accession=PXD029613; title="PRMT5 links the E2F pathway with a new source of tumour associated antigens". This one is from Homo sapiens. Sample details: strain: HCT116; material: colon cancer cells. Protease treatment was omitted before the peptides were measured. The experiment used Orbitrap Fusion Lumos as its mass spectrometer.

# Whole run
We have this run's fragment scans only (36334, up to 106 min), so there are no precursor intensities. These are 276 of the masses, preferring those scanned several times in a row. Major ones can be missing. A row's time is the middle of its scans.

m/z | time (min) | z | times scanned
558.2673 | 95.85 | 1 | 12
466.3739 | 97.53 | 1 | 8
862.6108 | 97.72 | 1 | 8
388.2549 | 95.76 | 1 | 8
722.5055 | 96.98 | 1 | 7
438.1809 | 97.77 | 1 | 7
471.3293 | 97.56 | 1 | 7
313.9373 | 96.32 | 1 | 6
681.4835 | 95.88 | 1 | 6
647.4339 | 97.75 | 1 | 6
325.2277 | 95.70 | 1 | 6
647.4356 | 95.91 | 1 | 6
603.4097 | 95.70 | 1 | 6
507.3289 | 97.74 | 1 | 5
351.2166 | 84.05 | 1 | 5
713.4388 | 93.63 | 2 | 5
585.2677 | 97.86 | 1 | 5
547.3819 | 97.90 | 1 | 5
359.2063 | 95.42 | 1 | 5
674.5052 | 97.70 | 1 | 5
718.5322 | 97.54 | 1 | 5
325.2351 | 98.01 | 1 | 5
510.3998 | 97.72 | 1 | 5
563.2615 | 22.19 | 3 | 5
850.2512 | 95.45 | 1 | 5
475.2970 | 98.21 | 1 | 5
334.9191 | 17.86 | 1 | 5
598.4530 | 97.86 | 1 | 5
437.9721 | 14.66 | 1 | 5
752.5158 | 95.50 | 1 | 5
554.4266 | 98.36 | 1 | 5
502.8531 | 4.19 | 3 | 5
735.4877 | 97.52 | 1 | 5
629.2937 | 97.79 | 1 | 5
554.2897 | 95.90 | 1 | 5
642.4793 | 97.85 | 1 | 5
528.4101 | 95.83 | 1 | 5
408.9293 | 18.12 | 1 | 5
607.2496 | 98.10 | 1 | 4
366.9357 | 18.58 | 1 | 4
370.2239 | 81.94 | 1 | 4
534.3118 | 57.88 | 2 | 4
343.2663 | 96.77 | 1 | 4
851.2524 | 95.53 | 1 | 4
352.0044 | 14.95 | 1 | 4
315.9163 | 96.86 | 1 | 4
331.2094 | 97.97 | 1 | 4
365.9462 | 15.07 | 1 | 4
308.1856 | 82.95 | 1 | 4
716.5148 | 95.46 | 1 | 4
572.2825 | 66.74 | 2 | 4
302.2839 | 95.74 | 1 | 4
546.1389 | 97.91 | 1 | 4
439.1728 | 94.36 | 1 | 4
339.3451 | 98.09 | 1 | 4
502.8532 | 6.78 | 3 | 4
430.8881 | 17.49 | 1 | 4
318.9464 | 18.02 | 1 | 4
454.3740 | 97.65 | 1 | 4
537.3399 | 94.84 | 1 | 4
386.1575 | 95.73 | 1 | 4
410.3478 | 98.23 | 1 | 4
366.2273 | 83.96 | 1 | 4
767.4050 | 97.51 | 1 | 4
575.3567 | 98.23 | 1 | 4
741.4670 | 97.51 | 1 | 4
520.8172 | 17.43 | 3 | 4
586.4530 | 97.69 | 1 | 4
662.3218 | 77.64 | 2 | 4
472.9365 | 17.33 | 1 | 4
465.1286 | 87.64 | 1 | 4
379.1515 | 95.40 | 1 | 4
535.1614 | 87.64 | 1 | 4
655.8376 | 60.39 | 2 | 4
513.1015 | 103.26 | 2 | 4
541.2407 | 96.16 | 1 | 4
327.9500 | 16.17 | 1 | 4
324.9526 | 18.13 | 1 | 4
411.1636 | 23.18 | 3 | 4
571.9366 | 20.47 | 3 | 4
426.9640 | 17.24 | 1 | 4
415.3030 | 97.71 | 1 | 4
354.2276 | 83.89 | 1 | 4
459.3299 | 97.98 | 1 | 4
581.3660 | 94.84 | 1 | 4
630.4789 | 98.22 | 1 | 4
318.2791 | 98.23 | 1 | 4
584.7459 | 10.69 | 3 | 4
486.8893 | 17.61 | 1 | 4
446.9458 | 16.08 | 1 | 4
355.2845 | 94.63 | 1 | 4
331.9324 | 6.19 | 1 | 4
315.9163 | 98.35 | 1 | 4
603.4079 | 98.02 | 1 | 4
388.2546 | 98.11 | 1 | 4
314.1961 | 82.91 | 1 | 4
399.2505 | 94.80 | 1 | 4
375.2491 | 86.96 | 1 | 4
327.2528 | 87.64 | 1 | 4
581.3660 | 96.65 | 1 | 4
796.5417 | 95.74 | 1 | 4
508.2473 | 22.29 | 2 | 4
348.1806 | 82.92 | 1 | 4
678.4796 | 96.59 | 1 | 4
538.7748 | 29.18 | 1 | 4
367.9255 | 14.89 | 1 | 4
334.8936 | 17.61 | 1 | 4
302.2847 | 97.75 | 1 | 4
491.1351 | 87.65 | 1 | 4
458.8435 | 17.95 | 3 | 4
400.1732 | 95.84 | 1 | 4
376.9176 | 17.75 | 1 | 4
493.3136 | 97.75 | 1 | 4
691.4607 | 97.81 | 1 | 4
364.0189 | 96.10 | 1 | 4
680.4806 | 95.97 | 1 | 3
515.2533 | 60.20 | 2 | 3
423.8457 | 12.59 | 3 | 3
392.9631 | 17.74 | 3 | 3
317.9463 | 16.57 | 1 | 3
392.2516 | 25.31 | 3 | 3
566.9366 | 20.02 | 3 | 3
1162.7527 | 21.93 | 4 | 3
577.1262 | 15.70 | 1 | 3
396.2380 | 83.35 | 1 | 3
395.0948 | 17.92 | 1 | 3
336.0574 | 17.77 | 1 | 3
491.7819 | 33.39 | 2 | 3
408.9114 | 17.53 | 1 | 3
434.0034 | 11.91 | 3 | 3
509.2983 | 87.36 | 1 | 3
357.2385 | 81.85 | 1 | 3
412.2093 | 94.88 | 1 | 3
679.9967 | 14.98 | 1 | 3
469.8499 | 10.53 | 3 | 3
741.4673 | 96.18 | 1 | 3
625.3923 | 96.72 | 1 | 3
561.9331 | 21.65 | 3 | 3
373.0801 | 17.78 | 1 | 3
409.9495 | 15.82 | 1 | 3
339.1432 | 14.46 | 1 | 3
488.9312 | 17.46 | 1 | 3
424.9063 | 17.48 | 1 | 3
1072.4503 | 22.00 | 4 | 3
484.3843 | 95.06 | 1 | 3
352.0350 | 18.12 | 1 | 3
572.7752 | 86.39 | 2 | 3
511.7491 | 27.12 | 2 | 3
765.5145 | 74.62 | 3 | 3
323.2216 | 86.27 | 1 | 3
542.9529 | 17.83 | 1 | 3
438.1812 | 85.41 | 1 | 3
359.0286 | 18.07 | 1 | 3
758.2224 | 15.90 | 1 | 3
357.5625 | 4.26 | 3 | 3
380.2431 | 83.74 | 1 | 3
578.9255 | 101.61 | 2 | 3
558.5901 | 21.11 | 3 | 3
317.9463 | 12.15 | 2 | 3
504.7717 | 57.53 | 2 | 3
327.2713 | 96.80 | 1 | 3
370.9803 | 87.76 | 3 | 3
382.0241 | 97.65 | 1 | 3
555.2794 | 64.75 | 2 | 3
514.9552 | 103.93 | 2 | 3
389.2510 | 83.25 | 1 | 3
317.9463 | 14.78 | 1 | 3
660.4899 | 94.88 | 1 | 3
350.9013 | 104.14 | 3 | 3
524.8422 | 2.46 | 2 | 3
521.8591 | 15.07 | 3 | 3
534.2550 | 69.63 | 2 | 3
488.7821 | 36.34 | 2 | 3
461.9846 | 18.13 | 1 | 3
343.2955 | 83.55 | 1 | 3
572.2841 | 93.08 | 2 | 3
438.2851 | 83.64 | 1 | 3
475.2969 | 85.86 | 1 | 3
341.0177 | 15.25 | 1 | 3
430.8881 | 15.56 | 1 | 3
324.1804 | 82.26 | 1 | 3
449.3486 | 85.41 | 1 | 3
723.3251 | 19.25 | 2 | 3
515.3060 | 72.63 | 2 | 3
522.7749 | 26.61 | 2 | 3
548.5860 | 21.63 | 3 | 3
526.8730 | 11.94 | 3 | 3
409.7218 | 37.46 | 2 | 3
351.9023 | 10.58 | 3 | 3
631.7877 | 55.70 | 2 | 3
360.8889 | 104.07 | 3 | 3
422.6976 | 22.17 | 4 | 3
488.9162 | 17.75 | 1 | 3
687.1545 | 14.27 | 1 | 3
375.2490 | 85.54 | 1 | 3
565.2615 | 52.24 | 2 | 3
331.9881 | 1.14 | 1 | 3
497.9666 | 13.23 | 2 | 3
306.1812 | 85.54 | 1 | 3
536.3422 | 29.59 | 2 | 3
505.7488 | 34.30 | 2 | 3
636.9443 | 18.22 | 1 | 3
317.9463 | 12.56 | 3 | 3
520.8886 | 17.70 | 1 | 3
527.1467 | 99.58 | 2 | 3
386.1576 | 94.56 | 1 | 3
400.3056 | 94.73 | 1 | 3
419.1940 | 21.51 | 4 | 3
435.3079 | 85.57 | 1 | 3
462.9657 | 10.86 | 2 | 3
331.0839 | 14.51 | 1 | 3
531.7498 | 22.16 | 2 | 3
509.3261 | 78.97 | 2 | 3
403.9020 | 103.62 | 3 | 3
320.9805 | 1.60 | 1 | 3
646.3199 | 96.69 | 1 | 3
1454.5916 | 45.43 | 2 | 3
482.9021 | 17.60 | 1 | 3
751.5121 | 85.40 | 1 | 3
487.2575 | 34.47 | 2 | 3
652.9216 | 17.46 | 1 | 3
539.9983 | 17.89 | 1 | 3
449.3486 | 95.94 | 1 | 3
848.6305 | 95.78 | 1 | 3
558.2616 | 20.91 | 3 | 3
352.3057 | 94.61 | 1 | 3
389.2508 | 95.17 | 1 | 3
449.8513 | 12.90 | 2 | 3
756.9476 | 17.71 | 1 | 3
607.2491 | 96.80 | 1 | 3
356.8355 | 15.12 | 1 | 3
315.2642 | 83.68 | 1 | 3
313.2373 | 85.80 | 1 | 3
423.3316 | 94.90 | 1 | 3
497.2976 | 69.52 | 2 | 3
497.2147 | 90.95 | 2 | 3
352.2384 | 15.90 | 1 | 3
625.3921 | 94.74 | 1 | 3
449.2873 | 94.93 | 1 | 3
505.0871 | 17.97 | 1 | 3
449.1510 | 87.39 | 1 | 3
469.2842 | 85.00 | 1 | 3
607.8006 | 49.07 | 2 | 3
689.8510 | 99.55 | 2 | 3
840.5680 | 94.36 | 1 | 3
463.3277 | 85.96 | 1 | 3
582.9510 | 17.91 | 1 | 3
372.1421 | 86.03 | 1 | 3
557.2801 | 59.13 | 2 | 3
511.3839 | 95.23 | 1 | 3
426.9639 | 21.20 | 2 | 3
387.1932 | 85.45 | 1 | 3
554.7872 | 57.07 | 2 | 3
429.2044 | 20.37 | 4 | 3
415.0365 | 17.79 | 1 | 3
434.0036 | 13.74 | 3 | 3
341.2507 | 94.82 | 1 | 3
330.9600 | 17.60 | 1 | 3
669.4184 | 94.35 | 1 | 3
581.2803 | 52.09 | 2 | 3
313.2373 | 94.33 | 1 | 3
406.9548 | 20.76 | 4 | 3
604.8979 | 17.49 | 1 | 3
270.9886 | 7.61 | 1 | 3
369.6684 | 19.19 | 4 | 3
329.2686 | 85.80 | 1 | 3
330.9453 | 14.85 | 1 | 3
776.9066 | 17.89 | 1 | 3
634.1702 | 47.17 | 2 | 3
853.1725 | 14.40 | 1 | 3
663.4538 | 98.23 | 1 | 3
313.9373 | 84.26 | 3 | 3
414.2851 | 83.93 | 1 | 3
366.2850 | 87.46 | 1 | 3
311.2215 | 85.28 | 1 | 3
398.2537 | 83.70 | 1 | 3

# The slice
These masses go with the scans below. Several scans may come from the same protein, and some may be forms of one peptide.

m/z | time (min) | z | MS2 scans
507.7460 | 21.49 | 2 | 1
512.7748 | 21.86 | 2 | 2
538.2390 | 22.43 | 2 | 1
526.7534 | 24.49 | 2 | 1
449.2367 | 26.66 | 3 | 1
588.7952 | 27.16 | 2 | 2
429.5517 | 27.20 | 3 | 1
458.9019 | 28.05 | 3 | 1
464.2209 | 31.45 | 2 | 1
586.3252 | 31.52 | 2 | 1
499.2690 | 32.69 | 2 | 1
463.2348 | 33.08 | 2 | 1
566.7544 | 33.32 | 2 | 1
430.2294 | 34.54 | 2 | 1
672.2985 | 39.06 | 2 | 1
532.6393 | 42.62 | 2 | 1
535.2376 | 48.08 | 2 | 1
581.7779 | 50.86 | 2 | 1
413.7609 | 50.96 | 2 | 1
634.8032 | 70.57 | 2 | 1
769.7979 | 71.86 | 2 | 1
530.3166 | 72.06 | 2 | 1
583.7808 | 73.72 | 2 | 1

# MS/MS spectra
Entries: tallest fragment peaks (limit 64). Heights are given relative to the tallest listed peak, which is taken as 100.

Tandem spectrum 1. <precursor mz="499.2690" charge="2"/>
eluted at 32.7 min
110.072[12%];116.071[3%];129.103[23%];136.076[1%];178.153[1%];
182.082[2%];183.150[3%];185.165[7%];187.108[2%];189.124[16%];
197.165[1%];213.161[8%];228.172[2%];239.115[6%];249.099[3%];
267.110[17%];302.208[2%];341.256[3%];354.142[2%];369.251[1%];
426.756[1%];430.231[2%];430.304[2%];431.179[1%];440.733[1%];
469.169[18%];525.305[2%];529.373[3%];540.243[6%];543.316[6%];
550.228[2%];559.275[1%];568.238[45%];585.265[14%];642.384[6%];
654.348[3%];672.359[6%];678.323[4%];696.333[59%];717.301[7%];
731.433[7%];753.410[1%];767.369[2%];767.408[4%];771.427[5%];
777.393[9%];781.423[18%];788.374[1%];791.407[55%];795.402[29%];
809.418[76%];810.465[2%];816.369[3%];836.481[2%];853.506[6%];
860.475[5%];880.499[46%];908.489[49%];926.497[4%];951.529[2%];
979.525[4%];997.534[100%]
Peaks accounted for:
  110.072 immonium H
  185.165 internal IV-CO
  189.124 y2
  213.161 internal IV
  228.172 internal VK
  239.115 a2
  249.099 b2-H2O
  267.110 b2
  302.208 y3
  341.256 internal VKI
  354.142 b3
  430.231 internal SDVK
  430.304 y4
  431.179 internal ESDV
  469.169 b4
  529.373 y5
  540.243 a5
  550.228 b5-H2O
  568.238 b5
  678.323 b6-H2O
  696.333 b6
  731.433 y7
  781.423 a7
  791.407 b7-H2O
  809.418 b7
  860.475 y8
  908.489 b8
  997.534 p
Best hit: HESDVKIVA (0.99)
Protein: Serine/threonine-protein kinase WNK2 (WNK2, Q9Y3S1)

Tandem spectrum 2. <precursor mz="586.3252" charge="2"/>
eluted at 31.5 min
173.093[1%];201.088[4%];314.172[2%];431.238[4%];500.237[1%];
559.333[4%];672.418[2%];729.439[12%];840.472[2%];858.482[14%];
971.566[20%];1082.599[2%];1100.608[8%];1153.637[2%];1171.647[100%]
Peaks accounted for:
  173.093 a2
  201.088 b2
  314.172 b3
  431.238 y4
  500.237 b5
  559.333 y5
  672.418 y6
  729.439 y7
  840.472 y8-H2O
  858.482 y8
  971.566 y9
  1082.599 b10
  1100.608 y10
  1171.647 p
Best hit: AEIEGLKGQRA (0.99)
Protein: Keratin, type II cytoskeletal 8 (KRT8, P05787) (or a close relative)

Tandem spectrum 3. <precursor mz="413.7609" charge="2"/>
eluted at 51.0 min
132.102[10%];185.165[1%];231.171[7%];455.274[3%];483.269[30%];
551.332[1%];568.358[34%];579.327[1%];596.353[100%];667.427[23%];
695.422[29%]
Peaks accounted for:
  132.102 y1
  231.171 y2
  455.274 a5
  483.269 b5
  568.358 a6
  579.327 b6-NH3
  596.353 b6
  667.427 a7
  695.422 b7
Best hit: RPGTALVL (0.65); alternatively RTGPALVL (0.10)
Different peptides fit this precursor.

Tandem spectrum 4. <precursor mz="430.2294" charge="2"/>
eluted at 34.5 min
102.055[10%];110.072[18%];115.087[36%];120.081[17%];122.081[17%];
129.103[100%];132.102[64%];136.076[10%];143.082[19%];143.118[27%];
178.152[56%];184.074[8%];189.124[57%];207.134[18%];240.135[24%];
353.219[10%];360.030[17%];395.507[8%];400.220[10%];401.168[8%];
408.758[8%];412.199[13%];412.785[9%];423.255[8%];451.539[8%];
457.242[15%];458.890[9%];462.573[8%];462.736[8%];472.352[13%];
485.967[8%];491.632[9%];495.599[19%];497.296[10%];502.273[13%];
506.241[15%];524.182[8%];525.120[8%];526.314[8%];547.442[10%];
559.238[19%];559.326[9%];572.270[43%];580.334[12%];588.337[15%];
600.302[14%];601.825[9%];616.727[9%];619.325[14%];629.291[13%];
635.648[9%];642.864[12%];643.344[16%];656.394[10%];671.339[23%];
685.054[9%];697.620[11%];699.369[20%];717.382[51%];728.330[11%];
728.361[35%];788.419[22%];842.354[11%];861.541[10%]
Peaks accounted for:
  102.055 immonium E
  115.087 a2
  132.102 y1
  143.082 b2
  189.124 y2
  400.220 b4
  457.242 b5
  572.270 b6
  588.337 y6
  643.344 a7
  671.339 b7
  699.369 y7-H2O
  717.382 y7
  728.361 b8
  788.419 y8
Best hit: AAEKGDVGL (0.99)
Protein: DNA ligase 1 (LIG1, P18858)

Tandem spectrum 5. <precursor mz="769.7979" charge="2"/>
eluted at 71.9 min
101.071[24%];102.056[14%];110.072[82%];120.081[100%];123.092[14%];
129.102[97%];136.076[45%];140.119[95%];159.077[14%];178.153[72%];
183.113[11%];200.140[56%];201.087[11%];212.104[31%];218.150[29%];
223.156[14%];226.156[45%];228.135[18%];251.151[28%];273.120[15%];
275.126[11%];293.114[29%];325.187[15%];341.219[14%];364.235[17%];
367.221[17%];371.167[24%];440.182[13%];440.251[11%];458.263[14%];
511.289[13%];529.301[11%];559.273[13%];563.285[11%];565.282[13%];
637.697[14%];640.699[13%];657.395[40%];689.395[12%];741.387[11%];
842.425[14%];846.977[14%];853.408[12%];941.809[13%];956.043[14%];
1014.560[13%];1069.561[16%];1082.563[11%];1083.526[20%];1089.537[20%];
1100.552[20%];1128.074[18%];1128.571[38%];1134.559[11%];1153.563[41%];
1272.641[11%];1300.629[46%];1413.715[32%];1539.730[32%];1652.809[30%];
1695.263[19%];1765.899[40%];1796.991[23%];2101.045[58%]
Peaks accounted for: nothing assigned
Best hit: not identified

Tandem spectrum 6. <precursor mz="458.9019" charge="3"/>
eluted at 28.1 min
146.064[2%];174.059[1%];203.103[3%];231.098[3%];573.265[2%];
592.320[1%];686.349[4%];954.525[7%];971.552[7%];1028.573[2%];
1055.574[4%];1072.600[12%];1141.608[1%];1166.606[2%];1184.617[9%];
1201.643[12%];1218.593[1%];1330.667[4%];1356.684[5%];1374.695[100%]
Peaks accounted for:
  146.064 a1
  174.059 b1
  592.320 y10-H2O(2+)
  954.525 y8-NH3
  971.552 y8
  1055.574 y9-NH3
  1072.600 y9
  1184.617 y10-NH3
  1201.643 y10
  1374.695 p
Best hit: [Acetyl]-METPSQRRATR (0.90)
Protein: Prelamin-A/C (LMNA, P02545)

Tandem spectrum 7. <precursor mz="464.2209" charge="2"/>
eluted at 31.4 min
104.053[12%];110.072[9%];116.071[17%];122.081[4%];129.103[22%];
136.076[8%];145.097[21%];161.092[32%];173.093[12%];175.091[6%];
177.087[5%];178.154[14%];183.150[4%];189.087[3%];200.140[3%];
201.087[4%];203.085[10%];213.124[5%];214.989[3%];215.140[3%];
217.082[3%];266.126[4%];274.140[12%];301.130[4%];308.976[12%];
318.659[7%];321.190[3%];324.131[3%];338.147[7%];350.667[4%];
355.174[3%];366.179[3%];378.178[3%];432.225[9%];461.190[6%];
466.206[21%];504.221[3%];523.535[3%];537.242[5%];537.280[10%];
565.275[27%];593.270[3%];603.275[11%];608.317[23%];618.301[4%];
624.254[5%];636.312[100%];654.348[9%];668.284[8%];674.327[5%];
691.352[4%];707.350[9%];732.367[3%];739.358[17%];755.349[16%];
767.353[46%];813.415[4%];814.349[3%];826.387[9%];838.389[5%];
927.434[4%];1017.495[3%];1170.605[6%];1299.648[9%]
Peaks accounted for:
  104.053 immonium M
  110.072 immonium H
  161.092 y2
  173.093 a2
  175.091 internal AM-CO
  201.087 b2
  203.085 internal AM
  266.126 internal HQ
  318.659 b6(2+)
  338.147 b3
  466.206 b4
  537.280 a5
  565.275 b5
  608.317 a6
  618.301 b6-H2O
  636.312 b6
  739.358 a7
  767.353 b7
  838.389 b8
  927.434 p
Best hit: AEHQVAMAA (0.99)
Protein: Nucleolar protein 9 (NOP9, Q86U38)

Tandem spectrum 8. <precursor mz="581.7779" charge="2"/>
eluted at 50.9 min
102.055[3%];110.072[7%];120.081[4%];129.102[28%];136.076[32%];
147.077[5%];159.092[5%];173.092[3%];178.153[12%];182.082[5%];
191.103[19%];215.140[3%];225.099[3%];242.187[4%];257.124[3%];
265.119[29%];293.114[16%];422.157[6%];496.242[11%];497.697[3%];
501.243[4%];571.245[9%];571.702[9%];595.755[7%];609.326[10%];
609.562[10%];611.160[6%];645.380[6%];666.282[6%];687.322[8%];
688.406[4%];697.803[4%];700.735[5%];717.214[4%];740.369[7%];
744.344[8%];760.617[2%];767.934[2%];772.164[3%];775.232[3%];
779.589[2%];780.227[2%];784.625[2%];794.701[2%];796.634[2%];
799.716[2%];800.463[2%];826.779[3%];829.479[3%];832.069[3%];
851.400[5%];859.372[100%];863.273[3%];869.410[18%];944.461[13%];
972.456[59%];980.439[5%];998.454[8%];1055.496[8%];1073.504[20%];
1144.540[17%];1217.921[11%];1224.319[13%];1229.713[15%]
Peaks accounted for:
  102.055 immonium E
  159.092 immonium W
  173.092 y2-H2O
  191.103 y2
  501.243 b4
  687.322 b5
  744.344 b6
  859.372 b7
  944.461 a8
  972.456 b8
  1055.496 b9-H2O
  1073.504 b9
Best hit: SERQWGDLTA (0.99)
Protein: Zinc finger protein 436 (ZNF436, Q9C0F3)
Further peaks fit a co-eluting peptide: YEEMLKEGY/2 at m/z 581.26, with y1 182.082, b2 293.114, b3 422.157, y4 496.242, y5 609.326, b5 666.282, y6 740.369, y7 869.410, b8 980.439, y8 998.454

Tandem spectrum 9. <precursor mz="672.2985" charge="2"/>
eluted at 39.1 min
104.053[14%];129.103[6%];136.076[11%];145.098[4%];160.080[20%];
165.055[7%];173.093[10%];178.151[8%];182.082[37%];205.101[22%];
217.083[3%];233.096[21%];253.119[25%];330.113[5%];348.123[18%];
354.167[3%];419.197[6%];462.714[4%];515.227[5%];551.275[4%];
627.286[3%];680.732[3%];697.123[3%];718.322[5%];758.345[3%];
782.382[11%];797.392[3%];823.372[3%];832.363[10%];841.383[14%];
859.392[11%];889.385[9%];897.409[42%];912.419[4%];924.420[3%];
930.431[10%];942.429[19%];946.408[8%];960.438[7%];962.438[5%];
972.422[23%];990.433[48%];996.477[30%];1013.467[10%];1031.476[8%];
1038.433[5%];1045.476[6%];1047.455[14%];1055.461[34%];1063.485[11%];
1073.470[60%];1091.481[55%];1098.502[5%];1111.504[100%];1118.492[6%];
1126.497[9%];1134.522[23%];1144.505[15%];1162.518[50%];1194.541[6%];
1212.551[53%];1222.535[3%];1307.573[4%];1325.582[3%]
Peaks accounted for:
  104.053 immonium M
  136.076 immonium Y
  145.098 internal TA-CO
  173.093 internal TA
  182.082 y1
  205.101 a2
  217.083 internal TD
  233.096 b2
  253.119 y2
  330.113 b3-H2O
  348.123 b3
  354.167 y3
  718.322 b6
  782.382 y7
  832.363 b7
  889.385 b8
  897.409 y8
  962.438 a9
  972.422 b9-H2O
  990.433 b9
  996.477 y9
  1063.485 a10
  1073.470 b10-H2O
  1091.481 b10
  1111.504 y10
  1134.522 a11
  1144.505 b11-H2O
  1162.518 b11
  1194.541 y11-H2O
  1212.551 y11
Best hit: MTDVDRNGTTAY (0.99)
Protein: CD44 antigen (CD44, P16070)

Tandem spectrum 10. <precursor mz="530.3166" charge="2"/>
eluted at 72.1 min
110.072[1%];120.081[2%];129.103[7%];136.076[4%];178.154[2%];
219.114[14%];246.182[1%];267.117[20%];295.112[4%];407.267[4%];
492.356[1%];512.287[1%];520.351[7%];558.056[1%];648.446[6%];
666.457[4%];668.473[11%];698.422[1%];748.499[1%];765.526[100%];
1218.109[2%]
Peaks accounted for:
  136.076 immonium Y
  246.182 y2
  267.117 a2
  295.112 b2
  407.267 internal PPLV
  520.351 internal PPLVI
  648.446 internal PPLVIK
  668.473 y6
  748.499 y7-NH3
  765.526 y7
Best hit: YMPPLVIKV (0.90)
Protein: Myoferlin (MYOF, Q9NZM1)

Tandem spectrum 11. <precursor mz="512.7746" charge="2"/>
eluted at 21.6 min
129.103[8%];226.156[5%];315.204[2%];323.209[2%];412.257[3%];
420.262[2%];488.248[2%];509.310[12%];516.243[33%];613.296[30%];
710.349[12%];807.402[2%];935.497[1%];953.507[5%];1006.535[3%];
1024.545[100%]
Peaks accounted for:
  226.156 internal PK
  315.204 y3
  323.209 internal PPK
  412.257 y4
  420.262 internal PPPK
  488.248 a4
  509.310 y5
  516.243 b4
  613.296 b5
  710.349 b6
  807.402 b7
  935.497 b8
  1024.545 p
Best hit: RETEPPPKA (0.99)
Protein: DNA ligase 1 (LIG1, P18858)

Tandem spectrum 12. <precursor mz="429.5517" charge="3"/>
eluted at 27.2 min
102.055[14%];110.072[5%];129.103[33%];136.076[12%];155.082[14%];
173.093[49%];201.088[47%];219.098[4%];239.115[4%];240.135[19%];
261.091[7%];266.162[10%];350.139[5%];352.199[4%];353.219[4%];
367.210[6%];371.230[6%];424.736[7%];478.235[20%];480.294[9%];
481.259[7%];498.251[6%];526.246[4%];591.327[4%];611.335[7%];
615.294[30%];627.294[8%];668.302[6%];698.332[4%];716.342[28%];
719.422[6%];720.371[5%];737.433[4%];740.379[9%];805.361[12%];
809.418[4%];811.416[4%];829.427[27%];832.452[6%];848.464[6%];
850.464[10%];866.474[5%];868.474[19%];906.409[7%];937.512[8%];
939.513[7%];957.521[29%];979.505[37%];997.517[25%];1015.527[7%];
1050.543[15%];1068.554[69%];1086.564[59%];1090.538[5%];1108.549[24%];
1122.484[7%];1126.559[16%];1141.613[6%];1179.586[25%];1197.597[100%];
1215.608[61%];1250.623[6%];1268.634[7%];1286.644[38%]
Peaks accounted for:
  102.055 immonium E
  110.072 immonium H
  173.093 a2
  201.088 b2
  219.098 y2
  239.115 internal TH
  261.091 internal ME
  266.162 internal HK
  350.139 y3
  352.199 internal LTH
  353.219 internal EKL-H2O
  367.210 internal THK
  371.230 internal EKL
  478.235 y4
  480.294 internal KLTH
  498.251 internal THKM
  526.246 internal HKME
  615.294 y5
  698.332 y6-H2O
  716.342 y6
  809.418 b7
  811.416 y7-H2O
  829.427 y7
  937.512 b8
  939.513 y8-H2O
  957.521 y8
  1050.543 b9-H2O
  1068.554 b9
  1086.564 y9
  1179.586 b10-H2O
  1197.597 b10
  1215.608 y10
  1286.644 p
Best hit: AEEKLTHKMEA (0.99)
Protein: Stathmin (STMN1, P16949)
Further peaks fit a co-eluting peptide: YTDTHDNTRY/3 at m/z 429.19, with y5 668.302, y6 805.361, y7 906.409, y9 1122.484

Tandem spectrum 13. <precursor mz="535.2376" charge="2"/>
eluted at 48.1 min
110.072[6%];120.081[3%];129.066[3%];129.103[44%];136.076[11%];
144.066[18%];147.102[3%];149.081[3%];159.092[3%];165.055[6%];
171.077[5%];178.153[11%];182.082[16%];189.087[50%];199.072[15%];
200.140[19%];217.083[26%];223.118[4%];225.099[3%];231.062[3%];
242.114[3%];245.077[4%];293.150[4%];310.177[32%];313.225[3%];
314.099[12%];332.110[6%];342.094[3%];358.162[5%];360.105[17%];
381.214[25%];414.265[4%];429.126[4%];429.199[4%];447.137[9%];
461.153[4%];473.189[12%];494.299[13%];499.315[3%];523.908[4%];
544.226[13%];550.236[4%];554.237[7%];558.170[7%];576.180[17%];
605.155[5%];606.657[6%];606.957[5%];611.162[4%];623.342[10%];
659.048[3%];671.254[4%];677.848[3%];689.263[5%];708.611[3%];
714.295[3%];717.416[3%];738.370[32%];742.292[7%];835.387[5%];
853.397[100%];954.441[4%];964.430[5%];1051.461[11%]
Peaks accounted for:
  136.076 immonium Y
  182.082 y1
  189.087 a2
  199.072 b2-H2O
  200.140 internal AK
  217.083 b2
  231.062 internal DD
  245.077 internal DE
  293.150 y2-NH3
  310.177 y2
  313.225 internal IAK
  314.099 b3-H2O
  332.110 b3
  342.094 internal DDE-H2O
  358.162 internal DEI
  360.105 internal DDE
  381.214 y3
  429.126 b4-H2O
  429.199 internal DEIA
  447.137 b4
  461.153 internal TDDE
  473.189 internal DDEI
  494.299 y4
  558.170 b5-H2O
  576.180 b5
  623.342 y5
  671.254 b6-H2O
  689.263 b6
  738.370 y6
  742.292 b7-H2O
  835.387 y7-H2O
  853.397 y7
  954.441 y8
Best hit: DTDDEIAKY (0.99)
Protein: Calnexin (CANX, P27824)

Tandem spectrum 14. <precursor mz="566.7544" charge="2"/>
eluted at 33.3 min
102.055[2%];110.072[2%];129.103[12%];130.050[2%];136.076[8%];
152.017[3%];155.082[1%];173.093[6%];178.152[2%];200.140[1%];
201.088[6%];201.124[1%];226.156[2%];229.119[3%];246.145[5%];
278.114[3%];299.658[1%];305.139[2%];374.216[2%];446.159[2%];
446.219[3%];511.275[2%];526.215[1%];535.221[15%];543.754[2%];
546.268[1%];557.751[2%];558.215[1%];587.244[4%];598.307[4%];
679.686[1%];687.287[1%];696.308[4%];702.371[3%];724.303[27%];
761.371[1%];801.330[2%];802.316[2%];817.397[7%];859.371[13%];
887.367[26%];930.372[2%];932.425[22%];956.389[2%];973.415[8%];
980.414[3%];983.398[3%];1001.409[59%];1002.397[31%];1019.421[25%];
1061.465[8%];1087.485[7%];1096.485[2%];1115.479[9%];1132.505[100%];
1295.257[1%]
Peaks accounted for:
  102.055 immonium E
  110.072 immonium H
  136.076 immonium Y
  173.093 a2
  201.088 b2
  229.119 y2-NH3
  246.145 y2
  278.114 internal YN
  546.268 y4
  557.751 p-H2O(2+)
  587.244 b5
  696.308 a6
  702.371 y5
  724.303 b6
  817.397 y6
  859.371 a7
  887.367 b7
  932.425 y7
  973.415 a8
  983.398 b8-H2O
  1001.409 b8
  1061.465 y8
  1132.505 p
Best hit: AEDDRHYNI (0.99)
Protein: Ubiquitin thioesterase otulin (OTULIN, Q96BN8)

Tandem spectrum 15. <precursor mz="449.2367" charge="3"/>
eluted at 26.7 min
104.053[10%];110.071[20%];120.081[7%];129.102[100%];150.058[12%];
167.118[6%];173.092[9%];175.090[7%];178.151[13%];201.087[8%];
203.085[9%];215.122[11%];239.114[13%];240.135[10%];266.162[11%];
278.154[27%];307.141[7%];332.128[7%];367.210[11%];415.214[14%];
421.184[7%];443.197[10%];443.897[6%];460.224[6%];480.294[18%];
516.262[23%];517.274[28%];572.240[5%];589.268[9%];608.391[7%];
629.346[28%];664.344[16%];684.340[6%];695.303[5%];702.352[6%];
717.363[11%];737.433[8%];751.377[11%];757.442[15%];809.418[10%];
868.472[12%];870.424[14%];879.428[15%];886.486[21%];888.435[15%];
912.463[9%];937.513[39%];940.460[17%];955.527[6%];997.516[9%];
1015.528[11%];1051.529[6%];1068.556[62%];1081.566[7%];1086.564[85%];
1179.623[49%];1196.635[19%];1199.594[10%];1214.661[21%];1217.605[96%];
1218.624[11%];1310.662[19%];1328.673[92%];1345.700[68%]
Peaks accounted for:
  104.053 immonium M
  110.071 immonium H
  150.058 y1
  173.092 internal AE-CO
  175.090 internal MA-CO
  201.087 internal AE
  203.085 internal MA
  239.114 internal TH
  266.162 internal HK
  278.154 y2
  332.128 internal MAE
  367.210 internal THK
  415.214 y3
  443.197 b4-NH3
  460.224 b4
  480.294 internal KLTH
  516.262 y4
  572.240 b5-NH3
  589.268 b5
  629.346 y5
  717.363 b6
  757.442 y6
  868.472 y7-H2O
  886.486 y7
  997.516 y8-H2O
  1015.528 y8
  1051.529 b9-NH3
  1068.556 b9
  1086.564 y9
  1179.623 b10-NH3
  1199.594 y10-H2O
  1217.605 y10
  1345.700 p
Best hit: KMAEEKLTHKM (0.99)
Protein: Stathmin (STMN1, P16949)

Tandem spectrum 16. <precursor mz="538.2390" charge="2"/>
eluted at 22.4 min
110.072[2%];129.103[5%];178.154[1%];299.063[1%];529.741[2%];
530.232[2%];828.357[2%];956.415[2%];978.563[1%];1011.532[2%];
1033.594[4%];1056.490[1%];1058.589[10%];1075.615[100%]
Peaks accounted for:
  110.072 immonium H
  828.357 b6
  956.415 b7
Best hit: HEWTHHQT (0.90)
Protein: Chromodomain-helicase-DNA-binding protein 1 (CHD1, O14646)

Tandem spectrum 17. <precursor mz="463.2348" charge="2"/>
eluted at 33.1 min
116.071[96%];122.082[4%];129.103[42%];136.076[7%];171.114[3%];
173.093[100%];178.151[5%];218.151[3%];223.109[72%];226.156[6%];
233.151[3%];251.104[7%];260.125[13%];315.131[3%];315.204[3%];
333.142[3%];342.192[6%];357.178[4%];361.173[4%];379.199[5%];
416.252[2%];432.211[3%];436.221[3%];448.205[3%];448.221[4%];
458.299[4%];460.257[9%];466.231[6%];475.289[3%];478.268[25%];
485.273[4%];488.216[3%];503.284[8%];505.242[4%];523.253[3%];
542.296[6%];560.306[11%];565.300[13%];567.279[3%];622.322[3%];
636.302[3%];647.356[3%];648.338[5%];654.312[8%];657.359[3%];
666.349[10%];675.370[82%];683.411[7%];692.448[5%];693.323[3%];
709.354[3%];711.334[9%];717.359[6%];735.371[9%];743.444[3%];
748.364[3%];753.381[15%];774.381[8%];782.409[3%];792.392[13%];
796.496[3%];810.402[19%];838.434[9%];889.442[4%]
Peaks accounted for:
  116.071 y1
  136.076 immonium Y
  173.093 y2
  223.109 a2
  251.104 b2
  260.125 y3
  315.204 internal KVS
  333.142 internal STSG
  361.173 y4
  379.199 b3
  416.252 internal KVST
  448.205 y5
  460.257 b4-H2O
  478.268 b4
  565.300 b5
  648.338 b6-H2O
  657.359 y7-H2O
  666.349 b6
  675.370 y7
  735.371 b7-H2O
  753.381 b7
  782.409 a8
  792.392 b8-H2O
  810.402 b8
  838.434 y8
Best hit: SYKVSTSGP (0.99)
Protein: Keratin, type II cytoskeletal 8 (KRT8, P05787) (or a close relative)
Further peaks fit a co-eluting peptide: KLGPAPKTL/2 at m/z 462.80, with y2 233.151, y4 458.299, y7 683.411, b7 692.448, y8 796.496

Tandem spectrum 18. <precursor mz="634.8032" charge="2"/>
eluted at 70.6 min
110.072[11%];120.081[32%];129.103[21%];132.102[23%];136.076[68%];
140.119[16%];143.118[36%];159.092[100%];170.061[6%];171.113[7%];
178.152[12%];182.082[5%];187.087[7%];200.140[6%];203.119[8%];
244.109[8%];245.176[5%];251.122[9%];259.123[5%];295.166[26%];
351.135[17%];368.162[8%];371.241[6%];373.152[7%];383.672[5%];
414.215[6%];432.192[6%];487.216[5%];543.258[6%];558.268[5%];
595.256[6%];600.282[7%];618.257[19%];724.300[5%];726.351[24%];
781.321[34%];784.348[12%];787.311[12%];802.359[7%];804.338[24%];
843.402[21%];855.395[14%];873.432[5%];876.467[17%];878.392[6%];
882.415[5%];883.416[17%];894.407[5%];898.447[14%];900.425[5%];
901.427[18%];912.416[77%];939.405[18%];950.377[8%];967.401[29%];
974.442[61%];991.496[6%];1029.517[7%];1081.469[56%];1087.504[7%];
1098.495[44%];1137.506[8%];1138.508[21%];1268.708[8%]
Peaks accounted for:
  132.102 y1
  136.076 immonium Y
  143.118 a2
  159.092 immonium W
  171.113 b2
  244.109 internal WG
  295.166 y2
  373.152 internal WGE
  414.215 b4
  432.192 internal GKDM
  543.258 b5
  600.282 b6
  726.351 y6
  843.402 b8
  855.395 y7
  894.407 y8-H2O
  912.416 y8
  974.442 b9
  1081.469 y9-NH3
  1098.495 y9
  1137.506 b10
Best hit: GIWGEGKDMYL (0.99)
Protein: Amyloid beta precursor protein binding family B member 2 (APBB2, Q92870)

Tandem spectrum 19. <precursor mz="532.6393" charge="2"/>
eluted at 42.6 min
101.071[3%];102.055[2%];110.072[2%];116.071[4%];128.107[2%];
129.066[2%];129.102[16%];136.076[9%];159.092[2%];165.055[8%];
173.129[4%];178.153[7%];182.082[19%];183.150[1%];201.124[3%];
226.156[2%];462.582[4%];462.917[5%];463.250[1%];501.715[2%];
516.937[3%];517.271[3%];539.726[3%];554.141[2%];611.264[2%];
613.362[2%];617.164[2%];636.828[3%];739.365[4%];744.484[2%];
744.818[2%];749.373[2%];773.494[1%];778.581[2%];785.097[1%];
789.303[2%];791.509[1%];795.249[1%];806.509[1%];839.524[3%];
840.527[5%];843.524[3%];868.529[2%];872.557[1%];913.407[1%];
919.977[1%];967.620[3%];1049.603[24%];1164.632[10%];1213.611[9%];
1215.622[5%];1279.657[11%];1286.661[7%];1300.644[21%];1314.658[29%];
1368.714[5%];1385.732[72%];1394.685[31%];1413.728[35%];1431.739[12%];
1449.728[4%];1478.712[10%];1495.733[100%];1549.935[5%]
Peaks accounted for: nothing assigned
Best hit: no peptide assigned

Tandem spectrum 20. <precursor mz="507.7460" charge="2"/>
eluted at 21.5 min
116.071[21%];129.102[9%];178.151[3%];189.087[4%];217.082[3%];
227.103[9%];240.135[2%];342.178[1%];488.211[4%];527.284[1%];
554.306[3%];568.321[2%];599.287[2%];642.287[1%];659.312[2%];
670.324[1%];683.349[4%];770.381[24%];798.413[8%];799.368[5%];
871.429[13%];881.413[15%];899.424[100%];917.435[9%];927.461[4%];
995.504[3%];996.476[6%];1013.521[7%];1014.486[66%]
Peaks accounted for:
  116.071 y1
  189.087 a2
  217.082 b2
  227.103 y2-H2O
  488.211 b4
  527.284 y5
  642.287 b6
  770.381 b7
  798.413 y7
  871.429 a8
  881.413 b8-H2O
  899.424 b8
  927.461 y8
  1014.486 p
Best hit: SEDRPGKEP (0.99)
Protein: ETS translocation variant 3 (ETV3, P41162)

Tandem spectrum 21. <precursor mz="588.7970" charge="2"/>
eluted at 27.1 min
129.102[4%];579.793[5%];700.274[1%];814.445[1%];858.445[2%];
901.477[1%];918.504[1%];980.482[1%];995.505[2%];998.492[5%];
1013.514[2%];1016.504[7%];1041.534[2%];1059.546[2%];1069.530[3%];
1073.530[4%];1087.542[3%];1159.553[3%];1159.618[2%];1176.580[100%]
Peaks accounted for:
  579.793 p-H2O(2+)
  814.445 b7
  901.477 b8
  918.504 y9
  998.492 b9-H2O
  1016.504 b9
  1059.546 a10
  1069.530 b10-H2O
  1087.542 b10
Best hit: EEKRASISDAA (0.98)
Protein: Centromere protein N (CENPN, Q96H22)

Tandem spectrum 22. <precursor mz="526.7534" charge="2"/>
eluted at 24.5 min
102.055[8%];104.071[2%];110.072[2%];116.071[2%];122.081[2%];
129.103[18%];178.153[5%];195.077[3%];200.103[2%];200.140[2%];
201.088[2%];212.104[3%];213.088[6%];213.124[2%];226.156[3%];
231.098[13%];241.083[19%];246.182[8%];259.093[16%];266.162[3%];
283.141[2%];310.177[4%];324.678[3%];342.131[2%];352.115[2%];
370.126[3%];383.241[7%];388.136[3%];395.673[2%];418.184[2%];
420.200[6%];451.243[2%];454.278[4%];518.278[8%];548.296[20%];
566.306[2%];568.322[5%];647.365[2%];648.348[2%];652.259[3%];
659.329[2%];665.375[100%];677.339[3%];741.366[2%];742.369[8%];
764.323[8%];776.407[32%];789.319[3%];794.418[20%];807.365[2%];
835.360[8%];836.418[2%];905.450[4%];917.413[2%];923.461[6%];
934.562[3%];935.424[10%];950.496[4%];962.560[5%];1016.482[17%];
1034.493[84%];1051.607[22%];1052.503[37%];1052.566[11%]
Peaks accounted for:
  102.055 a1
  110.072 immonium H
  212.104 internal PN
  231.098 a2
  241.083 b2-H2O
  246.182 y2
  259.093 b2
  266.162 internal HK
  283.141 internal PNA
  324.678 y6-NH3(2+)
  370.126 b3-H2O
  383.241 y3
  388.136 b3
  420.200 internal PNAH
  451.243 internal NAHK
  454.278 y4
  548.296 internal PNAHK
  568.322 y5
  648.348 y6-NH3
  652.259 b6-H2O
  665.375 y6
  776.407 y7-H2O
  789.319 b7-H2O
  794.418 y7
  905.450 y8-H2O
  917.413 b8-H2O
  923.461 y8
  935.424 b8
  1052.503 p
Best hit: EEEPNAHKV (0.99)
Protein: Nuclear factor of activated T-cells, cytoplasmic 2 (NFATC2, Q13469)

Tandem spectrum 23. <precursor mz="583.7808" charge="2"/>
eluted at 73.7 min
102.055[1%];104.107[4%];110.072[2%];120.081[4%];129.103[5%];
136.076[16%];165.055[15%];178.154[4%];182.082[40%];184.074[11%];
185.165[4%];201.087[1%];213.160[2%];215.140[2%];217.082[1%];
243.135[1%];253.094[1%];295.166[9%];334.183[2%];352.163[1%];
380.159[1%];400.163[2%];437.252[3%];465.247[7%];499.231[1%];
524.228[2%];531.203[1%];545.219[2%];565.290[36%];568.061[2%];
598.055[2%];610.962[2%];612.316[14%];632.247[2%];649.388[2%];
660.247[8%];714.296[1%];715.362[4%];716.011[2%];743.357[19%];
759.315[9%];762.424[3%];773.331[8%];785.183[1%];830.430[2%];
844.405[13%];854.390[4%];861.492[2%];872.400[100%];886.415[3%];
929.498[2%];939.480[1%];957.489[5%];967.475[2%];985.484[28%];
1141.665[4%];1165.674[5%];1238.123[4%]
Peaks accounted for:
  102.055 immonium E
  110.072 immonium H
  120.081 immonium F
  136.076 immonium Y
  182.082 y1
  185.165 a2
  213.160 b2
  215.140 internal EL-CO
  243.135 internal EL
  253.094 internal DH
  295.166 y2
  352.163 internal VDH
  400.163 internal DHF
  437.252 a4
  465.247 b4
  499.231 internal VDHF
  531.203 internal DHFM
  545.219 internal HFME
  612.316 b5
  715.362 a6
  743.357 b6
  844.405 a7
  854.390 b7-H2O
  872.400 b7
  957.489 a8
  967.475 b8-H2O
  985.484 b8
Best hit: LVDHFMELY (0.99)
Protein: TELO2-interacting protein 1 homolog (TTI1, O43156)

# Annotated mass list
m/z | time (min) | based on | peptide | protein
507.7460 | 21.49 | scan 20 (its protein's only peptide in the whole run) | SEDRPGKEP | ETV3 (rests on one peptide)
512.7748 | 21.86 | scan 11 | RETEPPPKA | LIG1
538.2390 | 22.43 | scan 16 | HEWTHHQT | CHD1
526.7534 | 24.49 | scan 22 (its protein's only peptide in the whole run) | EEEPNAHKV | NFATC2 (rests on one peptide)
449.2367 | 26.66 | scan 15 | KMAEEKLTHKM | STMN1
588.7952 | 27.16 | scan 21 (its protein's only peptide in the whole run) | EEKRASISDAA | CENPN (rests on one peptide)
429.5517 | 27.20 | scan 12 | AEEKLTHKMEA | STMN1
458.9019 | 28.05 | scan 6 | [Acetyl]-METPSQRRATR | LMNA
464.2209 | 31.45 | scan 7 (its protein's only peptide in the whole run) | AEHQVAMAA | NOP9 (rests on one peptide)
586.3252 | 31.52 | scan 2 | AEIEGLKGQRA | KRT8 (or a close relative)
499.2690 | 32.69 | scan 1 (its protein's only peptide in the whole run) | HESDVKIVA | WNK2 (rests on one peptide)
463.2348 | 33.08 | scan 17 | SYKVSTSGP | KRT8 (or a close relative)
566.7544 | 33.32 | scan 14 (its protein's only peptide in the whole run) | AEDDRHYNI | OTULIN (rests on one peptide)
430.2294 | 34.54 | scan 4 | AAEKGDVGL | LIG1
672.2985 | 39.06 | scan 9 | MTDVDRNGTTAY | CD44
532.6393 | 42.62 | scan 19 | no label | -
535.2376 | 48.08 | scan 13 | DTDDEIAKY | CANX
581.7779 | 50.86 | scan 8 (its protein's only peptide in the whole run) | SERQWGDLTA | ZNF436 (rests on one peptide)
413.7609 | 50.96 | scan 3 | RPGTALVL (uncertain) | -
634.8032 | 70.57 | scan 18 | GIWGEGKDMYL | APBB2
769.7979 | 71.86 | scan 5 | no label | -
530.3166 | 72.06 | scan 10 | YMPPLVIKV | MYOF
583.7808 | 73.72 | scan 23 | LVDHFMELY | TTI1

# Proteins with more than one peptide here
- Scans 2 and 17: 2 peptides of Keratin, type II cytoskeletal 8 (KRT8, P05787). These scans cover residues 9-17 and 319-329 of its 483 residues.
- Scans 4 and 11: 2 peptides of DNA ligase 1 (LIG1, P18858). These scans cover residues 29-37 and 373-381 of its 919 residues.
- Scans 12 and 15: 2 peptides of Stathmin (STMN1, P16949). These scans cover residues 95-107 of its 149 residues.